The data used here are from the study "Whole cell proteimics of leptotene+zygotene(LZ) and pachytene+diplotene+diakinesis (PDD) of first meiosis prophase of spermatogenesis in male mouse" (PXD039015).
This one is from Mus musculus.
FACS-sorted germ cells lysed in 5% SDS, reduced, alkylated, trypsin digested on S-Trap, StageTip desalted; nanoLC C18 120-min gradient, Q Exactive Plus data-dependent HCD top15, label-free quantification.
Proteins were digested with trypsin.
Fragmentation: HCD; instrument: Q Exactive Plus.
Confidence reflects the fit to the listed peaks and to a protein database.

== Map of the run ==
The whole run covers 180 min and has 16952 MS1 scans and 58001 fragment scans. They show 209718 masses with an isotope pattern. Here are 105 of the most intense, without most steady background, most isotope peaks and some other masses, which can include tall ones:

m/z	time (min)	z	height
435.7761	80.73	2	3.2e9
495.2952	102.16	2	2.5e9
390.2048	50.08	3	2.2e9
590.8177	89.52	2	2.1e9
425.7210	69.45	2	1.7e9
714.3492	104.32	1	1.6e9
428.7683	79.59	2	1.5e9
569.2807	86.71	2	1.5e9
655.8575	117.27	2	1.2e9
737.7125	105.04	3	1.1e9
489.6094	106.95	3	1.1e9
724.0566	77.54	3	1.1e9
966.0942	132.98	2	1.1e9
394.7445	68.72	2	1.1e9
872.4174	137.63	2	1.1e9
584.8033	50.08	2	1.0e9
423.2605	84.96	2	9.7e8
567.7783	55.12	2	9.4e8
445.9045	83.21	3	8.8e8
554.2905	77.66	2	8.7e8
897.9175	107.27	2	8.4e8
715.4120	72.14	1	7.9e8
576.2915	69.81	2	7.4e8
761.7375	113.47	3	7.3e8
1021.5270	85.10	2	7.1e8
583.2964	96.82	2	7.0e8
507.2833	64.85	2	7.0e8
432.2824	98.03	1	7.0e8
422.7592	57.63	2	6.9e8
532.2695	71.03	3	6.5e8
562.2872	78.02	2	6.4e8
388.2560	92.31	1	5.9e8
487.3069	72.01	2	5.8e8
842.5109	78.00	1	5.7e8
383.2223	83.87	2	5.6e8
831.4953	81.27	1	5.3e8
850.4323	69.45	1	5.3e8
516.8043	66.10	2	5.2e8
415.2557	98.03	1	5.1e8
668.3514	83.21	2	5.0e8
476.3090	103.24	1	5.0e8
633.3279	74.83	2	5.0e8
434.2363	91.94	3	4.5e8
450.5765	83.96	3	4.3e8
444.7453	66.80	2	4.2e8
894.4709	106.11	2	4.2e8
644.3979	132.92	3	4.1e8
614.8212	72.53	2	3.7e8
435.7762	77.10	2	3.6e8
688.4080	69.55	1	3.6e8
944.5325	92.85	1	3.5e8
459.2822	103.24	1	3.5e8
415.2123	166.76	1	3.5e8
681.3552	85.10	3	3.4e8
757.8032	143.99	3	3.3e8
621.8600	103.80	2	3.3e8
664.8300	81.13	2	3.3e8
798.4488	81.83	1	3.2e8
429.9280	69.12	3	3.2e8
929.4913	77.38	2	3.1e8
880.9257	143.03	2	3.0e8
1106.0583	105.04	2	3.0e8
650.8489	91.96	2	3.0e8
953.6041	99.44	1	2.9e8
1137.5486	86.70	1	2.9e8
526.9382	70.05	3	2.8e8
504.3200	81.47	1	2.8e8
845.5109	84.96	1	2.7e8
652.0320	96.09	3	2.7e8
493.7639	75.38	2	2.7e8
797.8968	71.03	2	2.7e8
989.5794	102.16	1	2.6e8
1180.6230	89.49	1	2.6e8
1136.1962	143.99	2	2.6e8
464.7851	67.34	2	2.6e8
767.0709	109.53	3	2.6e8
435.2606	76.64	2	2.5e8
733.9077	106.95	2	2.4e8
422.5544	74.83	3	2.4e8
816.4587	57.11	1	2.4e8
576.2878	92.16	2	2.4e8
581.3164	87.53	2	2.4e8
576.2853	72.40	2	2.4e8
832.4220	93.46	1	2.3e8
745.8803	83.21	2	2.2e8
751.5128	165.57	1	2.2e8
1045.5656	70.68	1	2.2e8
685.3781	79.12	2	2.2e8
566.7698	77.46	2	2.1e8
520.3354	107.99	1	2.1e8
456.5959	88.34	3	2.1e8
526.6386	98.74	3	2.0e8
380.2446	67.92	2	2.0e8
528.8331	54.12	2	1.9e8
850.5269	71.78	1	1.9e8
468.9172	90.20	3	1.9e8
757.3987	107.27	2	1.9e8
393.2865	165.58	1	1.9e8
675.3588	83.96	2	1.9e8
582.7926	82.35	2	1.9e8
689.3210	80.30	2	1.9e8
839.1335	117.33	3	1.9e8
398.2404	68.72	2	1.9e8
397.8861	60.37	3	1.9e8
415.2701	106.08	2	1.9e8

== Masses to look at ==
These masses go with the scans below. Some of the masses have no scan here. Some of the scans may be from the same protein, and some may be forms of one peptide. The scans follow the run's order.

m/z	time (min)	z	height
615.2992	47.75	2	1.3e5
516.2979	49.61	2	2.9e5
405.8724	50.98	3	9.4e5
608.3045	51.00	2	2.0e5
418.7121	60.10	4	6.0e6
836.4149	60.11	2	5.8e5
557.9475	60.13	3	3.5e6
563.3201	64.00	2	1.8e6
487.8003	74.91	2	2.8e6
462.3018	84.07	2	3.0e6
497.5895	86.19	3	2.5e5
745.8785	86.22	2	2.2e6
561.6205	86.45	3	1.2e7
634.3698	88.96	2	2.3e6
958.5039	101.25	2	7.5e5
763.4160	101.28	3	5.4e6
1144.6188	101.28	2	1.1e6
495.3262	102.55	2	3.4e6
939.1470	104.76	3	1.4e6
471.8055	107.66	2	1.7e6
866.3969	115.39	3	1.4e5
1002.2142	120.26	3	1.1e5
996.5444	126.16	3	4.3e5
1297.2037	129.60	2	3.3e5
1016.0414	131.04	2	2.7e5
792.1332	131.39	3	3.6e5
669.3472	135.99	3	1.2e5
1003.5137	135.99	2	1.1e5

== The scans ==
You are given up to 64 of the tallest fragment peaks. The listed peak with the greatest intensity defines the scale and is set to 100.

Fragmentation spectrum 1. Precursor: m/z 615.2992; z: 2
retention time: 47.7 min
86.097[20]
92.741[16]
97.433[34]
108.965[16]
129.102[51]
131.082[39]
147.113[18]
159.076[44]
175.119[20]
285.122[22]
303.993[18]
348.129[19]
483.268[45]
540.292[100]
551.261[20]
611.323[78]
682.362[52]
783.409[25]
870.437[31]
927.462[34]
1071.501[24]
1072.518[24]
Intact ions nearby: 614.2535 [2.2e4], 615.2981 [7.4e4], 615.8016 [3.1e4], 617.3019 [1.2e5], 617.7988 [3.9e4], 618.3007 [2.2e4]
Putative IDs: {"SASGGSTAAGPGPGR": "confident, 99%"}
From: DNA mismatch repair protein Msh3 (Msh3, P13705)
Peak identities:
m/z 175.119: y1
m/z 483.268: y5
m/z 540.292: y6
m/z 611.323: y7
m/z 682.362: y8
m/z 783.409: y9
m/z 870.437: y10
m/z 927.462: y11
m/z 1071.501: y13
m/z 159.076: b2
m/z 285.122: b4-H2O
m/z 131.082: a2

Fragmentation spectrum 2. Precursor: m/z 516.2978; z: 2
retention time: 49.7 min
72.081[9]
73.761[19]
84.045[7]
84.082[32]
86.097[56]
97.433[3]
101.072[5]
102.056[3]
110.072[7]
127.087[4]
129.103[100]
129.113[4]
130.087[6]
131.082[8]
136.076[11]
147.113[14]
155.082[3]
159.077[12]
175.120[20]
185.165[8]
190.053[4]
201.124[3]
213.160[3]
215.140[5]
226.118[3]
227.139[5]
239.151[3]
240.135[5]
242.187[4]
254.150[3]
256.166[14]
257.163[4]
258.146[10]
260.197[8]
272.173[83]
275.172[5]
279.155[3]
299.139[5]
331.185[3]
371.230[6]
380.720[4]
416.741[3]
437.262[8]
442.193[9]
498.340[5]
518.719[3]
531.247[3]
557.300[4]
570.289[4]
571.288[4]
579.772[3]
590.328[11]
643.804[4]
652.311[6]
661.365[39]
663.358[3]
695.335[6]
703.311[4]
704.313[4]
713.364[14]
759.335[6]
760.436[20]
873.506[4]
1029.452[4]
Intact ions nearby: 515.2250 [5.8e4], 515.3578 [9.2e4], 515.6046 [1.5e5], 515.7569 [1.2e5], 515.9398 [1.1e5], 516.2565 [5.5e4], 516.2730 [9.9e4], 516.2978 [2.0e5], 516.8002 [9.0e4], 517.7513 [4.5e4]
Putative IDs: {"SALVASEAKR": "fairly confident, 90%"}
From: GIT ArfGAP 2 (Git2, E9PVA6)
Peak identities:
m/z 175.120: y1
m/z 590.328: y5
m/z 661.365: y6
m/z 331.185: y6++
m/z 760.436: y7
m/z 380.720: y7++
m/z 437.262: y8++
m/z 159.077: b2
m/z 371.230: b4
m/z 254.150: b3-H2O
m/z 131.082: a2
m/z 240.135: VAS-H2O internal
m/z 258.146: VAS internal
m/z 72.081: Imm-V
m/z 84.045: Imm-E-H2O
m/z 84.082: Imm-K-NH3
m/z 86.097: Imm-L/I
m/z 102.056: Imm-E
m/z 129.113: Imm-R

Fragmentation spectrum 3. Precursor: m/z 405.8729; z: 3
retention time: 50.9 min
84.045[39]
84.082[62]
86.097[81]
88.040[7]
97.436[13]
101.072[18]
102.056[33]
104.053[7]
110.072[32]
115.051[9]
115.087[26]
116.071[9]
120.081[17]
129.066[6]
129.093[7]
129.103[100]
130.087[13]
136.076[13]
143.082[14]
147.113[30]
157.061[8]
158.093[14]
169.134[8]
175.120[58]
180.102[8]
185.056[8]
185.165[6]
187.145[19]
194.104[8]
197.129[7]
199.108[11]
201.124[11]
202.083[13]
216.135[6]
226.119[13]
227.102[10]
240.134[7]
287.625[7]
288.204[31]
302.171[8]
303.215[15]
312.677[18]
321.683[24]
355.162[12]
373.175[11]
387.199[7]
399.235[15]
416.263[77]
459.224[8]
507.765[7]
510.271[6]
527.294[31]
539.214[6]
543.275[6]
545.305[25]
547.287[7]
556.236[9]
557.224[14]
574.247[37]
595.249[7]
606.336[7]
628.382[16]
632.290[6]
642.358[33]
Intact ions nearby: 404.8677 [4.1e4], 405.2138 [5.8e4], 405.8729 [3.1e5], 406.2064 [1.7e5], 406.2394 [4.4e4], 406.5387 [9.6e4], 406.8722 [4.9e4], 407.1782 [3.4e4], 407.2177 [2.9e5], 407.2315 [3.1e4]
Putative IDs: {"SNKEDPEQLR": "confident, 99%"}
From: Transcription initiation factor TFIID subunit 4B (Taf4b, G5E8Z2)
Peak identities:
m/z 175.120: y1
m/z 288.204: y2
m/z 416.263: y3
m/z 545.305: y4
m/z 642.358: y5
m/z 321.683: y5++
m/z 507.765: y8++
m/z 202.083: b2
m/z 459.224: b4
m/z 574.247: b5
m/z 287.625: b5++
m/z 158.093: y1-NH3
m/z 399.235: y3-NH3
m/z 527.294: y4-H2O
m/z 312.677: y5-H2O++
m/z 185.056: b2-NH3
m/z 556.236: b5-H2O
m/z 557.224: b5-NH3
m/z 199.108: PE-CO internal
m/z 227.102: PE internal
m/z 355.162: PEQ internal
m/z 373.175: KED internal
m/z 84.045: Imm-E-H2O
m/z 84.082: Imm-K-NH3
m/z 86.097: Imm-L/I
m/z 88.040: Imm-D
m/z 101.072: Imm-Q
m/z 102.056: Imm-E

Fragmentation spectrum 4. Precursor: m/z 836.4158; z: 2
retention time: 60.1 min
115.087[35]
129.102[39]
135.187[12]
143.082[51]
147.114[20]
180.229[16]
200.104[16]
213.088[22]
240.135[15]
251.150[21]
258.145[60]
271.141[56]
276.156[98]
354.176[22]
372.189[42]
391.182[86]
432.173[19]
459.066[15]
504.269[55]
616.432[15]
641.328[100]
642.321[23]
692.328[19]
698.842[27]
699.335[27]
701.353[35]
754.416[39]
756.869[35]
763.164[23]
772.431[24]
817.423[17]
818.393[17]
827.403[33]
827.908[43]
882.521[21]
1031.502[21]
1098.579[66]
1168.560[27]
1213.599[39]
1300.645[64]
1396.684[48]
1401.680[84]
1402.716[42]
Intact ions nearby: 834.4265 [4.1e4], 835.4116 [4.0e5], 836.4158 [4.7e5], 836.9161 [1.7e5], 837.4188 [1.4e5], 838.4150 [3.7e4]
Putative IDs: {"AAQTSDSEKIHLDEK": "confident, 99%"}
From: Transaldolase (Taldo1, Q93092)
Peak identities:
m/z 147.114: y1
m/z 276.156: y2
m/z 391.182: y3
m/z 504.269: y4
m/z 641.328: y5
m/z 754.416: y6
m/z 882.521: y7
m/z 1098.579: y9
m/z 1213.599: y10
m/z 1300.645: y11
m/z 1401.680: y12
m/z 701.353: y12++
m/z 143.082: b2
m/z 271.141: b3
m/z 372.189: b4
m/z 1031.502: b10
m/z 1168.560: b11
m/z 1396.684: b13
m/z 698.842: b13++
m/z 129.102: y1-H2O
m/z 258.145: y2-H2O
m/z 642.321: y11-NH3++
m/z 756.869: y13-NH3++
m/z 354.176: b4-H2O
m/z 115.087: a2
m/z 827.403: prec-H2O++
m/z 827.908: prec-NH3++
m/z 200.104: AQ internal
m/z 251.150: IH internal
m/z 432.173: QTSD internal

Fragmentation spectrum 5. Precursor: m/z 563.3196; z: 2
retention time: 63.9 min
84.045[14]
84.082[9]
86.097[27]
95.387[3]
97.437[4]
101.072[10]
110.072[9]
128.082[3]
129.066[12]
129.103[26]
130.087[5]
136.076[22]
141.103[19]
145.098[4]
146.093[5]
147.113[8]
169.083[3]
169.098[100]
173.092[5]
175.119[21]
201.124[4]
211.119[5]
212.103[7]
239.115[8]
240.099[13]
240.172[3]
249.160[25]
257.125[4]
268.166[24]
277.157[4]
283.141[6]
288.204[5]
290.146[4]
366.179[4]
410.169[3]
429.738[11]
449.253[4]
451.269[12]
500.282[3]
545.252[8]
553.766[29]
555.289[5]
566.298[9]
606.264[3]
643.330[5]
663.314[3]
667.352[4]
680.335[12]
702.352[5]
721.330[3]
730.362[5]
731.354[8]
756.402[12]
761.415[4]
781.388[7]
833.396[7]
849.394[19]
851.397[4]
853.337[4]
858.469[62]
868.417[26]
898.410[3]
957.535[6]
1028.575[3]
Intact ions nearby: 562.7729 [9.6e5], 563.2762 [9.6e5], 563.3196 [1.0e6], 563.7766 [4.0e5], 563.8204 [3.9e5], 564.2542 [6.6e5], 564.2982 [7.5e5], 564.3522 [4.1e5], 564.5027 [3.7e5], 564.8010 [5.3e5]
Putative IDs: {"PAVPANTQTVK": "confident, 99%"}
From: Transcription initiation factor TFIID subunit 4B (Taf4b, G5E8Z2)
Peak identities:
m/z 147.113: y1
m/z 761.415: y7
m/z 858.469: y8
m/z 429.738: y8++
m/z 957.535: y9
m/z 1028.575: y10
m/z 169.098: b2
m/z 268.166: b3
m/z 129.103: y1-H2O
m/z 130.087: y1-NH3
m/z 141.103: a2
m/z 240.172: a3
m/z 283.141: PAN internal
m/z 84.045: Imm-Q-NH3
m/z 84.082: Imm-K-NH3
m/z 101.072: Imm-Q

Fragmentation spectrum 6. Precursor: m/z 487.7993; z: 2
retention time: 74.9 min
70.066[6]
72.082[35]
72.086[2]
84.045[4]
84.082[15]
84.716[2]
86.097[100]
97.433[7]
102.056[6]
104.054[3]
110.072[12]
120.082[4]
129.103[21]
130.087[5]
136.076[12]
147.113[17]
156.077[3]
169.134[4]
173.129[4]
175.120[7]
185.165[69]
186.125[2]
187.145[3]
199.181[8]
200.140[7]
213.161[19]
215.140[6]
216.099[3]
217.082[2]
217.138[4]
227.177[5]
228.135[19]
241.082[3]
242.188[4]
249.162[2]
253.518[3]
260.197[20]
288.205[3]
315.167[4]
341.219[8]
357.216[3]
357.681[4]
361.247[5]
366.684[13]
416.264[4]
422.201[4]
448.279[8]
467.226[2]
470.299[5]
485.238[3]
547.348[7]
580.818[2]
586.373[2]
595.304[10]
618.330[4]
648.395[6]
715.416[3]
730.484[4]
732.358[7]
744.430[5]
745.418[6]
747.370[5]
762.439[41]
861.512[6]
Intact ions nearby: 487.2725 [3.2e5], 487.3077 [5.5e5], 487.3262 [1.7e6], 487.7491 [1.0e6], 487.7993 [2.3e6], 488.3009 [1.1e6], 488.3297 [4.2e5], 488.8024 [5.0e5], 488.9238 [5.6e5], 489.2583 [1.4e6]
Putative IDs: {"LVNTVSTLK": "confident, 99%"}
From: Transcription initiation factor TFIID subunit 4B (Taf4b, G5E8Z2)
Peak identities:
m/z 147.113: y1
m/z 260.197: y2
m/z 361.247: y3
m/z 448.279: y4
m/z 547.348: y5
m/z 648.395: y6
m/z 762.439: y7
m/z 861.512: y8
m/z 213.161: b2
m/z 129.103: y1-H2O
m/z 130.087: y1-NH3
m/z 242.188: y2-H2O
m/z 744.430: y7-H2O
m/z 745.418: y7-NH3
m/z 185.165: a2
m/z 187.145: TL-CO internal
m/z 215.140: TL internal
m/z 216.099: NT internal
m/z 315.167: VNT internal
m/z 72.082: Imm-V
m/z 84.082: Imm-K-NH3
m/z 86.097: Imm-L/I

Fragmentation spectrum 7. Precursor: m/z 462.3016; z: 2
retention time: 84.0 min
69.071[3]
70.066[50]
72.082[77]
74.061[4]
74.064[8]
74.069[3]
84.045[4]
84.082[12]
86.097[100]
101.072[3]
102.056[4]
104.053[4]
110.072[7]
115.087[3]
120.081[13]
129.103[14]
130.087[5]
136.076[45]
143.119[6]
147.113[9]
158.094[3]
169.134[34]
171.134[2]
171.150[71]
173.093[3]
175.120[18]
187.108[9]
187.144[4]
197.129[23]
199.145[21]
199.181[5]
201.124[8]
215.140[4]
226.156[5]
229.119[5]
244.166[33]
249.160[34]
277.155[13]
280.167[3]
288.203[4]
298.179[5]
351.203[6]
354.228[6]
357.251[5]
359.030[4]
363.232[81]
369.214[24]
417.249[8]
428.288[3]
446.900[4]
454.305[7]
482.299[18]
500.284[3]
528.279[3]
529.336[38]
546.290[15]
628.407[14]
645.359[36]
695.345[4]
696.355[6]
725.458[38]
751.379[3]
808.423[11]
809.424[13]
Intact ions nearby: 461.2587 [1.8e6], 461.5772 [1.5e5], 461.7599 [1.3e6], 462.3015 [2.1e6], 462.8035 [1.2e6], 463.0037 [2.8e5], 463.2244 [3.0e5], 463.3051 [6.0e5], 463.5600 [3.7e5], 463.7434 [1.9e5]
Putative IDs: {"VVPVTALPK": "confident, 99%"}
From: Transcription initiation factor TFIID subunit 4B (Taf4b, G5E8Z2)
Peak identities:
m/z 147.113: y1
m/z 244.166: y2
m/z 357.251: y3
m/z 428.288: y4
m/z 529.336: y5
m/z 628.407: y6
m/z 725.458: y7
m/z 363.232: y7++
m/z 199.145: b2
m/z 129.103: y1-H2O
m/z 130.087: y1-NH3
m/z 226.156: y2-H2O
m/z 354.228: y7-H2O++
m/z 171.150: a2
m/z 169.134: VP-CO internal
m/z 173.093: TA internal
m/z 197.129: VP internal
m/z 201.124: VT internal
m/z 280.167: PVT-H2O internal
m/z 298.179: PVT internal
m/z 369.214: PVTA internal
m/z 482.299: PVTAL internal
m/z 70.066: Imm-P
m/z 72.082: Imm-V
m/z 74.061: Imm-T
m/z 84.082: Imm-K-NH3
m/z 86.097: Imm-L/I
Likely interfering peptide: IYVEIER/2 at m/z 461.26, with y1 175.120, b2 277.155, y3 417.249, y4 546.290, y5 645.359, y6 808.423

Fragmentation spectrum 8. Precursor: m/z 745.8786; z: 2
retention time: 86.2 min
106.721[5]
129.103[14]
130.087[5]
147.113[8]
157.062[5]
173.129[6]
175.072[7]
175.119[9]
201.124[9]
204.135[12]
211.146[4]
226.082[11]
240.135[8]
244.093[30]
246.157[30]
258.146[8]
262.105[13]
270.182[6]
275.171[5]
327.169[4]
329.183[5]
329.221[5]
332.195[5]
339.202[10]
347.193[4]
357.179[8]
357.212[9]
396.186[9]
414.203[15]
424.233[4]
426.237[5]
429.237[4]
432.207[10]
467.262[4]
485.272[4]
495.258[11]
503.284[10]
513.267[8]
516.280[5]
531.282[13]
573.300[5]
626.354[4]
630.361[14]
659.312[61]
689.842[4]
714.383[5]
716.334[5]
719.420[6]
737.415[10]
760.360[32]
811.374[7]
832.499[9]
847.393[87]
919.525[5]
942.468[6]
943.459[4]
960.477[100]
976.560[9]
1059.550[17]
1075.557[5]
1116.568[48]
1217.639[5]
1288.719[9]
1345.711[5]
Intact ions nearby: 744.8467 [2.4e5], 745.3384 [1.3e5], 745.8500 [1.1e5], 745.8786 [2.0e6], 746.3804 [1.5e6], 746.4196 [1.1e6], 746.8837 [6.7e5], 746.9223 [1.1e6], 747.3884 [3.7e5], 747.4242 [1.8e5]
Putative IDs: {"SSSLGVLSTPSNDAR": "confident, 99%"}
From: Transcription initiation factor TFIID subunit 4B (Taf4b, G5E8Z2)
Peak identities:
m/z 175.119: y1
m/z 246.157: y2
m/z 659.312: y6
m/z 760.360: y7
m/z 847.393: y8
m/z 960.477: y9
m/z 1059.550: y10
m/z 1116.568: y11
m/z 175.072: b2
m/z 262.105: b3
m/z 432.207: b5
m/z 531.282: b6
m/z 942.468: y9-H2O
m/z 943.459: y9-NH3
m/z 157.062: b2-H2O
m/z 244.093: b3-H2O
m/z 357.179: b4-H2O
m/z 414.203: b5-H2O
m/z 513.267: b6-H2O
m/z 626.354: b7-H2O
m/z 503.284: a6
m/z 173.129: SL-CO internal
m/z 201.124: SL internal
m/z 240.135: SLG-H2O internal
m/z 258.146: SLG internal
m/z 270.182: LGV internal
m/z 357.212: SLGV internal

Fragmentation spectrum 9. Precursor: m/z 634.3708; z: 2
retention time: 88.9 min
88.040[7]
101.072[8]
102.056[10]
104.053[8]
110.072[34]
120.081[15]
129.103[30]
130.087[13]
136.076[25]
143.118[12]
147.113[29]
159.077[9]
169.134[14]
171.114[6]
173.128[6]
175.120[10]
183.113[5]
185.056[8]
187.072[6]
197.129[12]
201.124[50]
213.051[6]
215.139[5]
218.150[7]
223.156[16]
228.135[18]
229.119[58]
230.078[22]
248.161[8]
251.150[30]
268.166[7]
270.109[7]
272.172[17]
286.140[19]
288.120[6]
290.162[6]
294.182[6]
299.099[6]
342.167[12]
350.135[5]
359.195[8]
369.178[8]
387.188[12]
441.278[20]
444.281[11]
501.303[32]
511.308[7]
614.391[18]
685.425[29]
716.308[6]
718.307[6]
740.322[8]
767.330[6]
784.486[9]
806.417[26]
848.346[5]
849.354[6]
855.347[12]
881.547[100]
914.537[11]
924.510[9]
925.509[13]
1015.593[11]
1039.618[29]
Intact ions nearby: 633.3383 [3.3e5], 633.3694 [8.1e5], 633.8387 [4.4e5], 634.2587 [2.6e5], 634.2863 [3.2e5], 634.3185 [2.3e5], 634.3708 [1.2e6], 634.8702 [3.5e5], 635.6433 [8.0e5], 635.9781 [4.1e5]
Putative IDs: {"VEGTPVALGPVTK": "confident, 99%"}
From: Transcription initiation factor TFIID subunit 4B (Taf4b, G5E8Z2)
Peak identities:
m/z 147.113: y1
m/z 248.161: y2
m/z 444.281: y4
m/z 501.303: y5
m/z 614.391: y6
m/z 685.425: y7
m/z 881.547: y9
m/z 441.278: y9++
m/z 1039.618: y11
m/z 229.119: b2
m/z 286.140: b3
m/z 387.188: b4
m/z 129.103: y1-H2O
m/z 130.087: y1-NH3
m/z 511.308: y11-H2O++
m/z 369.178: b4-H2O
m/z 201.124: a2
m/z 359.195: a4
m/z 143.118: VA-CO internal
m/z 159.077: GT internal
m/z 169.134: PV-CO internal
m/z 171.114: VA internal
m/z 187.072: EG internal
m/z 197.129: PV internal
m/z 268.166: PVA internal
m/z 270.109: EGT-H2O internal
m/z 288.120: EGT internal
m/z 102.056: Imm-E

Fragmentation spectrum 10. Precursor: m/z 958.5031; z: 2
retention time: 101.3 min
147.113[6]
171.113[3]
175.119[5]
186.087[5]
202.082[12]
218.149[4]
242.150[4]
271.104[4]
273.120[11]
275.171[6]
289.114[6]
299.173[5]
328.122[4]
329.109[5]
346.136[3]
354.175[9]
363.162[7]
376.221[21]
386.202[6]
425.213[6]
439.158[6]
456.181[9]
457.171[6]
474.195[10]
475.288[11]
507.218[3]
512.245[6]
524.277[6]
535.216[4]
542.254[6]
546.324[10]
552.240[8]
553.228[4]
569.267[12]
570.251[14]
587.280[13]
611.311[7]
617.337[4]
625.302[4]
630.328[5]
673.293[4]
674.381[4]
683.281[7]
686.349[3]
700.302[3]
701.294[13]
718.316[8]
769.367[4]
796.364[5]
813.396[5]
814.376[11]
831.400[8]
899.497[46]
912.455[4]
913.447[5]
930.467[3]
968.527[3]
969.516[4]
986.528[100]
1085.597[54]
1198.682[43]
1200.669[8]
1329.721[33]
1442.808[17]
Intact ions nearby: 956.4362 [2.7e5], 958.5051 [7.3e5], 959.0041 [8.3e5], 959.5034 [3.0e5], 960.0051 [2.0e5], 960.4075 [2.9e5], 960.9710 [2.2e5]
Putative IDs: {"SNSGQLMLVSPQQAVTGAK": "confident, 99%"}
From: Transcription initiation factor TFIID subunit 4B (Taf4b, G5E8Z2)
Peak identities:
m/z 147.113: y1
m/z 218.149: y2
m/z 275.171: y3
m/z 376.221: y4
m/z 475.288: y5
m/z 546.324: y6
m/z 674.381: y7
m/z 899.497: y9
m/z 986.528: y10
m/z 1085.597: y11
m/z 1198.682: y12
m/z 1329.721: y13
m/z 1442.808: y14
m/z 202.082: b2
m/z 289.114: b3
m/z 346.136: b4
m/z 474.195: b5
m/z 587.280: b6
m/z 718.316: b7
m/z 831.400: b8
m/z 930.467: b9
m/z 968.527: y10-H2O
m/z 271.104: b3-H2O
m/z 328.122: b4-H2O
m/z 329.109: b4-NH3
m/z 456.181: b5-H2O
m/z 457.171: b5-NH3
m/z 569.267: b6-H2O
m/z 570.251: b6-NH3
m/z 700.302: b7-H2O
m/z 701.294: b7-NH3
m/z 813.396: b8-H2O
m/z 814.376: b8-NH3
m/z 912.455: b9-H2O
m/z 913.447: b9-NH3
m/z 171.113: AV internal
m/z 186.087: GQ internal
m/z 242.150: QL internal
m/z 273.120: SGQ internal
m/z 299.173: GQL internal
m/z 354.175: PQQ internal
m/z 386.202: SGQL internal
m/z 425.213: PQQA internal

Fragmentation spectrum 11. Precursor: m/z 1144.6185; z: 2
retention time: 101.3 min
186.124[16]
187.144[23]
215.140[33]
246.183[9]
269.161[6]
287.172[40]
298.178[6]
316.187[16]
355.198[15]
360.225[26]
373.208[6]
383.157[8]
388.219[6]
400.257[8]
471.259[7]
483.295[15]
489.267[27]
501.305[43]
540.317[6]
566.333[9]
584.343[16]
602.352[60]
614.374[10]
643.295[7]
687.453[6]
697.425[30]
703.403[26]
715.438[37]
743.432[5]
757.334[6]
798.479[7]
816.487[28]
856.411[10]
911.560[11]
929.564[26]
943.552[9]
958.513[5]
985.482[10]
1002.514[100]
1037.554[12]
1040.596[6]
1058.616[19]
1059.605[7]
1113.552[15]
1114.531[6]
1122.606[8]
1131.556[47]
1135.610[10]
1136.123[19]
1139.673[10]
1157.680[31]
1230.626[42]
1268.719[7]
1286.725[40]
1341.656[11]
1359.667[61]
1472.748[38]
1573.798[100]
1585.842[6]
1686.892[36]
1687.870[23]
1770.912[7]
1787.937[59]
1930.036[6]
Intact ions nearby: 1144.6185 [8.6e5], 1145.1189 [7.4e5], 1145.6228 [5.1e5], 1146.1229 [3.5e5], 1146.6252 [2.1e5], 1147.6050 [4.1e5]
Putative IDs: {"TLTGKTITLEVEPSDTIENVK": "confident, 99%"}
From: Ubiquitin-ribosomal protein eS31 fusion protein (Rps27a, P62983) (or a close relative)
Peak identities:
m/z 246.183: y2
m/z 360.225: y3
m/z 489.267: y4
m/z 703.403: y6
m/z 1002.514: y9
m/z 1131.556: y10
m/z 1230.626: y11
m/z 1359.667: y12
m/z 1472.748: y13
m/z 1573.798: y14
m/z 1787.937: y16
m/z 958.513: y17++
m/z 1037.554: y19++
m/z 215.140: b2
m/z 316.187: b3
m/z 373.208: b4
m/z 501.305: b5
m/z 602.352: b6
m/z 715.438: b7
m/z 816.487: b8
m/z 929.564: b9
m/z 1058.616: b10
m/z 1157.680: b11
m/z 1286.725: b12
m/z 1585.842: b15
m/z 1686.892: b16
m/z 471.259: y4-H2O
m/z 985.482: y9-NH3
m/z 1113.552: y10-H2O
m/z 1114.531: y10-NH3
m/z 1341.656: y12-H2O
m/z 1770.912: y16-NH3
m/z 298.178: b3-H2O
m/z 355.198: b4-H2O
m/z 483.295: b5-H2O
m/z 584.343: b6-H2O
m/z 697.425: b7-H2O
m/z 798.479: b8-H2O
m/z 911.560: b9-H2O
m/z 1040.596: b10-H2O
m/z 1139.673: b11-H2O
m/z 1268.719: b12-H2O
m/z 187.144: a2
m/z 1135.610: prec-H2O++
m/z 186.124: GK internal
m/z 269.161: TGK-H2O internal
m/z 287.172: TGK internal
m/z 388.219: TGKT internal
m/z 400.257: LTGK internal
m/z 643.295: PSDTIE internal

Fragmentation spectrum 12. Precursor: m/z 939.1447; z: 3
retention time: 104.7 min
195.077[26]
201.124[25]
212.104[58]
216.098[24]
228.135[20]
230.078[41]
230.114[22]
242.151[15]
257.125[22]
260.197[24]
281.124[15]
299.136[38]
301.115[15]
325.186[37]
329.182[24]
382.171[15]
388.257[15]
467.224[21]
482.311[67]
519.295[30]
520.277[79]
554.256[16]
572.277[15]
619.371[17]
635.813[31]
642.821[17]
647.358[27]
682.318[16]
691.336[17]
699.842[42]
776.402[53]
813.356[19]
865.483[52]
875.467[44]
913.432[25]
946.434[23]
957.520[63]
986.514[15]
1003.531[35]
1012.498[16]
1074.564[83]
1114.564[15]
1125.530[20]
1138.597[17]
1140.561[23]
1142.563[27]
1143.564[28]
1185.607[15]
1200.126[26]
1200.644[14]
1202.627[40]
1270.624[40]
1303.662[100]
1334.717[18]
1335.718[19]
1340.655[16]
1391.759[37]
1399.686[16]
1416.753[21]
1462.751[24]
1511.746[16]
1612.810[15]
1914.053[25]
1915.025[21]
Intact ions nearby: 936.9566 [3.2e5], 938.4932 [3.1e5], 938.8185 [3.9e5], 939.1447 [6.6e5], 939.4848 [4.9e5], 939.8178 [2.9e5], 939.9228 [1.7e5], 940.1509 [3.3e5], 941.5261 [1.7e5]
Putative IDs: {"NPSTNFREPVQQLTQAQVEQMQLK selected as M+1": "fairly confident, 90%"}
From: Spermidine synthase (Srm, Q64674)
Peak identities:
m/z 260.197: y2
m/z 388.257: y3
m/z 519.295: y4
m/z 647.358: y5
m/z 776.402: y6
m/z 875.467: y7
m/z 1003.531: y8
m/z 1074.564: y9
m/z 1202.627: y10
m/z 1303.662: y11
m/z 1416.753: y12
m/z 212.104: b2
m/z 299.136: b3
m/z 946.434: b8
m/z 1142.563: b10
m/z 1270.624: b11
m/z 635.813: b11++
m/z 699.842: b12++
m/z 1511.746: b13
m/z 1612.810: b14
m/z 1185.607: y10-NH3
m/z 195.077: b2-NH3
m/z 281.124: b3-H2O
m/z 382.171: b4-H2O
m/z 1125.530: b10-NH3
m/z 691.336: b12-NH3++
m/z 1114.564: a10
m/z 216.098: TN internal
m/z 228.135: VQ internal
m/z 230.114: TQ internal
m/z 242.151: QL internal
m/z 257.125: QQ internal
m/z 325.186: PVQ internal
m/z 1143.564: b10 isotope

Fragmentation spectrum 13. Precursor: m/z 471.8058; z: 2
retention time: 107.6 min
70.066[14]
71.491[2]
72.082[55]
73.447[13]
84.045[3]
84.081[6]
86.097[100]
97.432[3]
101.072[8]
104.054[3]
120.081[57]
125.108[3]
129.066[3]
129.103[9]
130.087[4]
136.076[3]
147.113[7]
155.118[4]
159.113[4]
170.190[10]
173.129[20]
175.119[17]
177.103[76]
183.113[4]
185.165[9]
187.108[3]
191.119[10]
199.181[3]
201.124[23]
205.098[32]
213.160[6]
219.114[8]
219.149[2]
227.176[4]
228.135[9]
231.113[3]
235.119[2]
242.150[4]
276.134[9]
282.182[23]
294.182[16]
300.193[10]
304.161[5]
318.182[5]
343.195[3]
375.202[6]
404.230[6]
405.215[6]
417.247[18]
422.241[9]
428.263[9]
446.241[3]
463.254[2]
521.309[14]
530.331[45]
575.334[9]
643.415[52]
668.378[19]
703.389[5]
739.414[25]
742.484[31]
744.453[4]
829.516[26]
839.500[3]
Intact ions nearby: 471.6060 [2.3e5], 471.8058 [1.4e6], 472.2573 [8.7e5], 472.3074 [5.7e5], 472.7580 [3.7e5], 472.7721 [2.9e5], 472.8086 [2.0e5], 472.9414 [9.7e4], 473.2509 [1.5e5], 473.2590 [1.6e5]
Putative IDs: {"LSVLLLER": "fairly confident, 90%"}
Peak identities:
m/z 175.119: y1
m/z 304.161: y2
m/z 417.247: y3
m/z 530.331: y4
m/z 643.415: y5
m/z 742.484: y6
m/z 829.516: y7
m/z 201.124: b2
m/z 300.193: b3
m/z 183.113: b2-H2O
m/z 282.182: b3-H2O
m/z 173.129: a2
m/z 159.113: SV-CO internal
m/z 185.165: VL-CO internal
m/z 187.108: SV internal
m/z 199.181: LL-CO internal
m/z 213.160: VL internal
m/z 227.176: LL internal
m/z 72.082: Imm-V
m/z 84.045: Imm-E-H2O
m/z 86.097: Imm-L/I
Likely interfering peptide: GFAFVQFK/2 at m/z 472.26, with y1 147.113, b2 205.098, b3 276.134, y2 294.182, y3 422.241, y4 521.309, y5 668.378, y6 739.414

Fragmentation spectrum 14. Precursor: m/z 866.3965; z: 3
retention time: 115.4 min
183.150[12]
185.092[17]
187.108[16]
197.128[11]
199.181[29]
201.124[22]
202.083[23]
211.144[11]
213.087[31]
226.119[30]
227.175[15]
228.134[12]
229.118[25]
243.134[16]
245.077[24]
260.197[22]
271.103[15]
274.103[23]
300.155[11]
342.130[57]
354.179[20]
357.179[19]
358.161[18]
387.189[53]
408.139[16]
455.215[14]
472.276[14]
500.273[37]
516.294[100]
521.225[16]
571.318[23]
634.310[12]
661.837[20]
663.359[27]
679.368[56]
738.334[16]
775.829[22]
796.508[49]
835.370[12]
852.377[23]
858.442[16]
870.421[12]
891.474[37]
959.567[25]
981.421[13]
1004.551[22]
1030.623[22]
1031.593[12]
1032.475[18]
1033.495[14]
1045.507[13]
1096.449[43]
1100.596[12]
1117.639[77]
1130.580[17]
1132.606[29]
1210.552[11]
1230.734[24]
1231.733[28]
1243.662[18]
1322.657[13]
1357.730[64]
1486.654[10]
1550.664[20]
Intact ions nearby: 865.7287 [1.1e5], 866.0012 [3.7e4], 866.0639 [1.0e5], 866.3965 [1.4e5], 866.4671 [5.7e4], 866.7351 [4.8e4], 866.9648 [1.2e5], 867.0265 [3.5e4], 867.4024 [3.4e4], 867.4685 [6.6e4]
Putative IDs: unknown
A peptide near this m/z would explain some peaks: VSSTPQQIEVFPPFR/2 at m/z 866.46, with b2 187.108, y4 516.294, y5 663.359, y7 891.474, y8 1004.551, y11 1357.730

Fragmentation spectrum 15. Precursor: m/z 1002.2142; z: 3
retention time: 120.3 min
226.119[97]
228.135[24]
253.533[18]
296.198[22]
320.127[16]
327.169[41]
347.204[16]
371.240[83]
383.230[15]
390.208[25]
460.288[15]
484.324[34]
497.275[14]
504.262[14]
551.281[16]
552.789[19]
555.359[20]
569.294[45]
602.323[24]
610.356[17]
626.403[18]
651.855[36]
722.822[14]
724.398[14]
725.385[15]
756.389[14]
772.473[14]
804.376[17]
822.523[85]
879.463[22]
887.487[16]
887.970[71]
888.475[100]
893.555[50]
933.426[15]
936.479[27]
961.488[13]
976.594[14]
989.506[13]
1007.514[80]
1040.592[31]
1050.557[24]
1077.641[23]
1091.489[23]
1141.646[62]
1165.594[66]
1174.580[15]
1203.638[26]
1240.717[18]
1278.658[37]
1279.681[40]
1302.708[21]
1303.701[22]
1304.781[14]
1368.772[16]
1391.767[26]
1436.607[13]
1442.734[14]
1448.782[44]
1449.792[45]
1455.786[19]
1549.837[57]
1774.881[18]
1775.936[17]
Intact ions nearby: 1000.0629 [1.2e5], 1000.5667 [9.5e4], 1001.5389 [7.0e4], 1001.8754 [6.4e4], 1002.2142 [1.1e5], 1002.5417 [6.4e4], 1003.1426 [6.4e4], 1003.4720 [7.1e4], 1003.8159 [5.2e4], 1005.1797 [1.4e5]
Putative IDs: {"PAGLTEPAGAAAPVVSSASGAVTM[Oxidation]APVAALPVR selected as M+2": "confident, 99%"}
From: Transcription initiation factor TFIID subunit 4B (Taf4b, G5E8Z2)
Peak identities:
m/z 371.240: y3
m/z 484.324: y4
m/z 555.359: y5
m/z 626.403: y6
m/z 822.523: y8
m/z 893.555: y9
m/z 1040.592: y10
m/z 1141.646: y11
m/z 1240.717: y12
m/z 1368.772: y14
m/z 1455.786: y15
m/z 226.119: b3
m/z 569.294: b6
m/z 936.479: b11
m/z 1007.514: b12
m/z 1203.638: b14
m/z 1302.708: b15
m/z 976.594: y10-CH4SO
m/z 1077.641: y11-CH4SO
m/z 551.281: b6-H2O
m/z 989.506: b12-H2O
m/z 228.135: GAV internal
m/z 296.198: PVV internal
m/z 320.127: TM[Oxidation]A internal
m/z 383.230: PVVS internal
m/z 1303.701: b15 isotope

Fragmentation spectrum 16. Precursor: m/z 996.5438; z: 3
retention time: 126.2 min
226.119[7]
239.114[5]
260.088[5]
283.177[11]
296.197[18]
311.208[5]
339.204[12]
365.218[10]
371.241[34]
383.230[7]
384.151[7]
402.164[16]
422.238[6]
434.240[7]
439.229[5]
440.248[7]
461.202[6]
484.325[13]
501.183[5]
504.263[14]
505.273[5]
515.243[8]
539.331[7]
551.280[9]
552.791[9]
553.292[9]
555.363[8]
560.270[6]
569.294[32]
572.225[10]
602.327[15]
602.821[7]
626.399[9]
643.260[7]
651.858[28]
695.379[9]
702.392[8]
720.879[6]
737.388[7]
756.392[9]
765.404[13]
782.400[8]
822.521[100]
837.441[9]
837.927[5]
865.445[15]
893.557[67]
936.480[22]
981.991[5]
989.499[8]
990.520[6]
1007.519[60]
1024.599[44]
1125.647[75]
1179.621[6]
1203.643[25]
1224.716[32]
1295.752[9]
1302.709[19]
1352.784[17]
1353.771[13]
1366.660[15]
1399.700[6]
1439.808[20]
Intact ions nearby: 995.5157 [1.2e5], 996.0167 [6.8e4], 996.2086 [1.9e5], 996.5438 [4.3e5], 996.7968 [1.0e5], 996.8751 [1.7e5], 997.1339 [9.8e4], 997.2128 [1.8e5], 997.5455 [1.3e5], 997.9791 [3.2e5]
Putative IDs: {"PAGLTEPAGAAAPVVSSASGAVTMAPVAALPVR selected as M+1": "confident, 99%"}
From: Transcription initiation factor TFIID subunit 4B (Taf4b, G5E8Z2)
Peak identities:
m/z 371.241: y3
m/z 484.325: y4
m/z 555.363: y5
m/z 626.399: y6
m/z 822.521: y8
m/z 893.557: y9
m/z 1024.599: y10
m/z 1125.647: y11
m/z 1224.716: y12
m/z 1295.752: y13
m/z 1352.784: y14
m/z 1439.808: y15
m/z 226.119: b3
m/z 339.204: b4
m/z 440.248: b5
m/z 569.294: b6
m/z 737.388: b8
m/z 865.445: b10
m/z 936.480: b11
m/z 1007.519: b12
m/z 1203.643: b14
m/z 1302.709: b15
m/z 422.238: b5-H2O
m/z 551.280: b6-H2O
m/z 989.499: b12-H2O
m/z 311.208: a4
m/z 296.197: PVV internal
m/z 383.230: PVVS internal
m/z 439.229: PAGAAA internal

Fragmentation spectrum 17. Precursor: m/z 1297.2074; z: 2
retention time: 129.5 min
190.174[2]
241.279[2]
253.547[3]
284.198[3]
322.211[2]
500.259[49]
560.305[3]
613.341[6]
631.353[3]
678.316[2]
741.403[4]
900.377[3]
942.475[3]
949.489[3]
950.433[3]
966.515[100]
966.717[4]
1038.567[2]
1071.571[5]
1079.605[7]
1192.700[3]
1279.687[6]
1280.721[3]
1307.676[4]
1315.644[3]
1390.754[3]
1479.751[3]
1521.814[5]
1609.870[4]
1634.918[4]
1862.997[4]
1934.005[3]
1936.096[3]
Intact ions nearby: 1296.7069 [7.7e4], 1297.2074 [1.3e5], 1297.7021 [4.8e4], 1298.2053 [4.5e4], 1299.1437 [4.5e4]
Putative IDs: {"VALVEFANNLNQSLIPQQIPNNR selected as M+1": "fairly confident, 90%"}
From: PNMA family member 6E (Pnma6e, A0A140LIU8)
Peak identities:
m/z 500.259: y4
m/z 613.341: y5
m/z 741.403: y6
m/z 966.515: y8
m/z 1079.605: y9
m/z 1192.700: y10
m/z 1279.687: y11
m/z 1521.814: y13
m/z 1634.918: y14
m/z 1862.997: y16
m/z 1934.005: y17
m/z 284.198: b3
m/z 1071.571: b10
m/z 949.489: y8-NH3
m/z 631.353: y11-H2O++
m/z 1390.754: y12-NH3
m/z 1609.870: b15-NH3

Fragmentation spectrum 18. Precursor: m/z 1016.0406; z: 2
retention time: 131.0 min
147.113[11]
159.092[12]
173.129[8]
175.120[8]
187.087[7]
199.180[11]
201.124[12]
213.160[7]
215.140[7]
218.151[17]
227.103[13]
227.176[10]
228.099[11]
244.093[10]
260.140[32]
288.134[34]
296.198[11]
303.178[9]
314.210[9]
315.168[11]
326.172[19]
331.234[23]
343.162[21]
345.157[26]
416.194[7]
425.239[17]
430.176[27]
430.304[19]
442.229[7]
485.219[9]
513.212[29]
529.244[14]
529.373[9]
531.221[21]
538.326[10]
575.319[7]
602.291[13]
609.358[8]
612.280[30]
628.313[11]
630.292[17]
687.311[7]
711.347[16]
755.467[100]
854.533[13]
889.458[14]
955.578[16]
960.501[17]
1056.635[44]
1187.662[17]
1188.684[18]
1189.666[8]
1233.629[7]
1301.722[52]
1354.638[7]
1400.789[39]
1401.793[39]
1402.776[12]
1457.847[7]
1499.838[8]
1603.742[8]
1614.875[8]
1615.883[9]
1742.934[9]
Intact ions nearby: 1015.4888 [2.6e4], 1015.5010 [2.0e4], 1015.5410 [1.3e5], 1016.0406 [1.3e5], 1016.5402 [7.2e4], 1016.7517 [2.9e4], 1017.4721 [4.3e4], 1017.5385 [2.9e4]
Putative IDs: unassigned

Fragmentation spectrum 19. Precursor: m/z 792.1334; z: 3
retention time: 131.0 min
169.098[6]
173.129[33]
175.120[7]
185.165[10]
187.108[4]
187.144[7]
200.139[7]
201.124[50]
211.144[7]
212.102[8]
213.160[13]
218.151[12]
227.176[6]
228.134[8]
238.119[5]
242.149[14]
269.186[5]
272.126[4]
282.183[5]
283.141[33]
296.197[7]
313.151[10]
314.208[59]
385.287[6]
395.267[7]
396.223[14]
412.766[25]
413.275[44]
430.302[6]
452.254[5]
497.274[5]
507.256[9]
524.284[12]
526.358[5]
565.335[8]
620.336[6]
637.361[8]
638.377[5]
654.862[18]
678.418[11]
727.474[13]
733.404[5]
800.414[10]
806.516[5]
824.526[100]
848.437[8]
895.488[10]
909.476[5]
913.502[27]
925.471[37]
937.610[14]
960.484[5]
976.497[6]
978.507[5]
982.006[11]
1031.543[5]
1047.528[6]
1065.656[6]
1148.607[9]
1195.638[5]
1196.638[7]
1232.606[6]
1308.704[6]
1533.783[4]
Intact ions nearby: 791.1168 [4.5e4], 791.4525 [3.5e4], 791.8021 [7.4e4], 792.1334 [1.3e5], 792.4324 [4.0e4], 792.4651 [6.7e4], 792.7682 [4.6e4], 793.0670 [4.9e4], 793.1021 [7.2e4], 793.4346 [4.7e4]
Putative IDs: {"TPGTTTIQLPANLQLPPGTVLIK selected as M+1": "fairly confident, 90%"}
From: Transcription initiation factor TFIID subunit 4B (Taf4b, G5E8Z2)
Peak identities:
m/z 187.144: y3++
m/z 727.474: y7
m/z 824.526: y8
m/z 412.766: y8++
m/z 937.610: y9
m/z 1065.656: y10
m/z 800.414: b8
m/z 913.502: b9
m/z 1195.638: b12
m/z 1308.704: b13
m/z 806.516: y8-H2O
m/z 238.119: b3-H2O
m/z 895.488: b9-H2O
m/z 228.134: a3
m/z 282.183: LPA internal
m/z 283.141: PAN internal
m/z 296.197: TVL-H2O internal
m/z 314.208: TVL internal
m/z 396.223: LPAN internal
m/z 452.254: PPGTV internal
m/z 524.284: PANLQ internal
m/z 565.335: PPGTVL internal
m/z 1196.638: b12 isotope

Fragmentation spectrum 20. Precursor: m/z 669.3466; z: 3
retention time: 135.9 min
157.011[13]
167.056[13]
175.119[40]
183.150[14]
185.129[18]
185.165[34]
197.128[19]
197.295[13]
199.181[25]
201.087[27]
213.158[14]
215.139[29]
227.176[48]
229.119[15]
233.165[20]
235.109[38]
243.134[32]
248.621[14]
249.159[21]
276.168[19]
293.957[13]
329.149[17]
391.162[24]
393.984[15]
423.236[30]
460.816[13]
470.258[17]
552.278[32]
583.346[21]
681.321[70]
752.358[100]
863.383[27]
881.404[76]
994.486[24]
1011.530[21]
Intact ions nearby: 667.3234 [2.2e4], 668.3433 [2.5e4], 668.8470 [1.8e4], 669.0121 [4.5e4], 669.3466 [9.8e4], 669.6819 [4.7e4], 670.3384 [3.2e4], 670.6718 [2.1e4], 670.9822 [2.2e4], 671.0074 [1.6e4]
Putative IDs: {"LVEQLLDAEIEAEEFTR selected as M+1": "confident, 99%"}
From: Transcription initiation factor TFIID subunit 4B (Taf4b, G5E8Z2)
Peak identities:
m/z 175.119: y1
m/z 276.168: y2
m/z 423.236: y3
m/z 552.278: y4
m/z 681.321: y5
m/z 752.358: y6
m/z 881.404: y7
m/z 994.486: y8
m/z 213.158: b2
m/z 470.258: b4
m/z 583.346: b5
m/z 1011.530: b9
m/z 863.383: y7-H2O
m/z 185.165: a2
m/z 199.181: LL-CO internal
m/z 201.087: AE internal
m/z 215.139: EI-CO internal
m/z 227.176: LL internal
m/z 229.119: VE internal
m/z 243.134: EI internal

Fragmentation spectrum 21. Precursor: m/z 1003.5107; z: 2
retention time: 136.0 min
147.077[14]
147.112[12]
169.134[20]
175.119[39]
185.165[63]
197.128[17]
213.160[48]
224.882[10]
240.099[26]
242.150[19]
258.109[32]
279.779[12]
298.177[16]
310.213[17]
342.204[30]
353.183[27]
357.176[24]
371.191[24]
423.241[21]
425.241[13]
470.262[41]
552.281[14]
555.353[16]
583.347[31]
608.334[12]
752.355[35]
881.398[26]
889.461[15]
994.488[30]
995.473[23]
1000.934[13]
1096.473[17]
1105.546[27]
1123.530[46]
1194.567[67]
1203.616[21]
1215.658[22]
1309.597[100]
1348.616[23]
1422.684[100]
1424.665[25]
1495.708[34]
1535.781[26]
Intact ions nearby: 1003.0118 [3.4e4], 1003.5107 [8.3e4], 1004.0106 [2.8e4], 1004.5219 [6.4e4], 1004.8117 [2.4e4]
Putative IDs: {"LVEQLLDAEIEAEEFTR selected as M+1": "confident, 99%"}
From: Transcription initiation factor TFIID subunit 4B (Taf4b, G5E8Z2)
Peak identities:
m/z 175.119: y1
m/z 423.241: y3
m/z 552.281: y4
m/z 752.355: y6
m/z 881.398: y7
m/z 994.488: y8
m/z 1123.530: y9
m/z 1194.567: y10
m/z 1309.597: y11
m/z 1422.684: y12
m/z 1535.781: y13
m/z 213.160: b2
m/z 342.204: b3
m/z 470.262: b4
m/z 583.347: b5
m/z 185.165: a2
m/z 555.353: a5
m/z 240.099: EQ-H2O internal
m/z 242.150: QL internal
m/z 258.109: EQ internal
m/z 353.183: EQL-H2O internal
m/z 357.176: VEQ internal
m/z 371.191: EQL internal

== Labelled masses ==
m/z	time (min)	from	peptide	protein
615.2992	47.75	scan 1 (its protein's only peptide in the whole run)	SASGGSTAAGPGPGR	Msh3 (rests on one peptide)
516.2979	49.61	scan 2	SALVASEAKR	Git2
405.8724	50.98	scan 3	SNKEDPEQLR	Taf4b
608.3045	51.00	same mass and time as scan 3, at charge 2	SNKEDPEQLR	Taf4b
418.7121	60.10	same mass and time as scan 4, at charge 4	AAQTSDSEKIHLDEK	Taldo1
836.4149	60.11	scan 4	AAQTSDSEKIHLDEK	Taldo1
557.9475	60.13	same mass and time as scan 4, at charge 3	AAQTSDSEKIHLDEK	Taldo1
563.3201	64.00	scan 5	PAVPANTQTVK	Taf4b
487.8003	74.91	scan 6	LVNTVSTLK	Taf4b
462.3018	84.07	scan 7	VVPVTALPK	Taf4b
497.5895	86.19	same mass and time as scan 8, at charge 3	SSSLGVLSTPSNDAR	Taf4b
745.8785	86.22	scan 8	SSSLGVLSTPSNDAR	Taf4b
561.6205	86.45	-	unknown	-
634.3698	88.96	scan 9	VEGTPVALGPVTK	Taf4b
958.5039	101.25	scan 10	SNSGQLMLVSPQQAVTGAK	Taf4b
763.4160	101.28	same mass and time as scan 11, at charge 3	TLTGKTITLEVEPSDTIENVK	Rps27a (or a close relative)
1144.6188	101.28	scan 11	TLTGKTITLEVEPSDTIENVK	Rps27a (or a close relative)
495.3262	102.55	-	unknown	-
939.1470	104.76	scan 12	NPSTNFREPVQQLTQAQVEQMQLK selected as M+1	Srm
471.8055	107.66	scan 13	LSVLLLER	-
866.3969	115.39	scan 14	unknown	-
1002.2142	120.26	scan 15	PAGLTEPAGAAAPVVSSASGAVTM[Oxidation]APVAALPVR selected as M+2	Taf4b
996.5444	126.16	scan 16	PAGLTEPAGAAAPVVSSASGAVTMAPVAALPVR selected as M+1	Taf4b
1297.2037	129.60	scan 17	VALVEFANNLNQSLIPQQIPNNR selected as M+1	Pnma6e
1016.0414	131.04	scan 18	unknown	-
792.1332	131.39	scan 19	TPGTTTIQLPANLQLPPGTVLIK selected as M+1	Taf4b
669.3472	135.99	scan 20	LVEQLLDAEIEAEEFTR selected as M+1	Taf4b
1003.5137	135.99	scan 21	LVEQLLDAEIEAEEFTR selected as M+1	Taf4b

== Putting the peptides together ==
- Scans 3, 5, 6, 7, 8, 9, 10, 15, 16, 19, 20 and 21: 10 peptides of Transcription initiation factor TFIID subunit 4B (Taf4b, G5E8Z2). These scans cover residues 2-47, 73-81, 97-138, 147-157, 214-237, 288-304 and 745-754 of its 850 residues.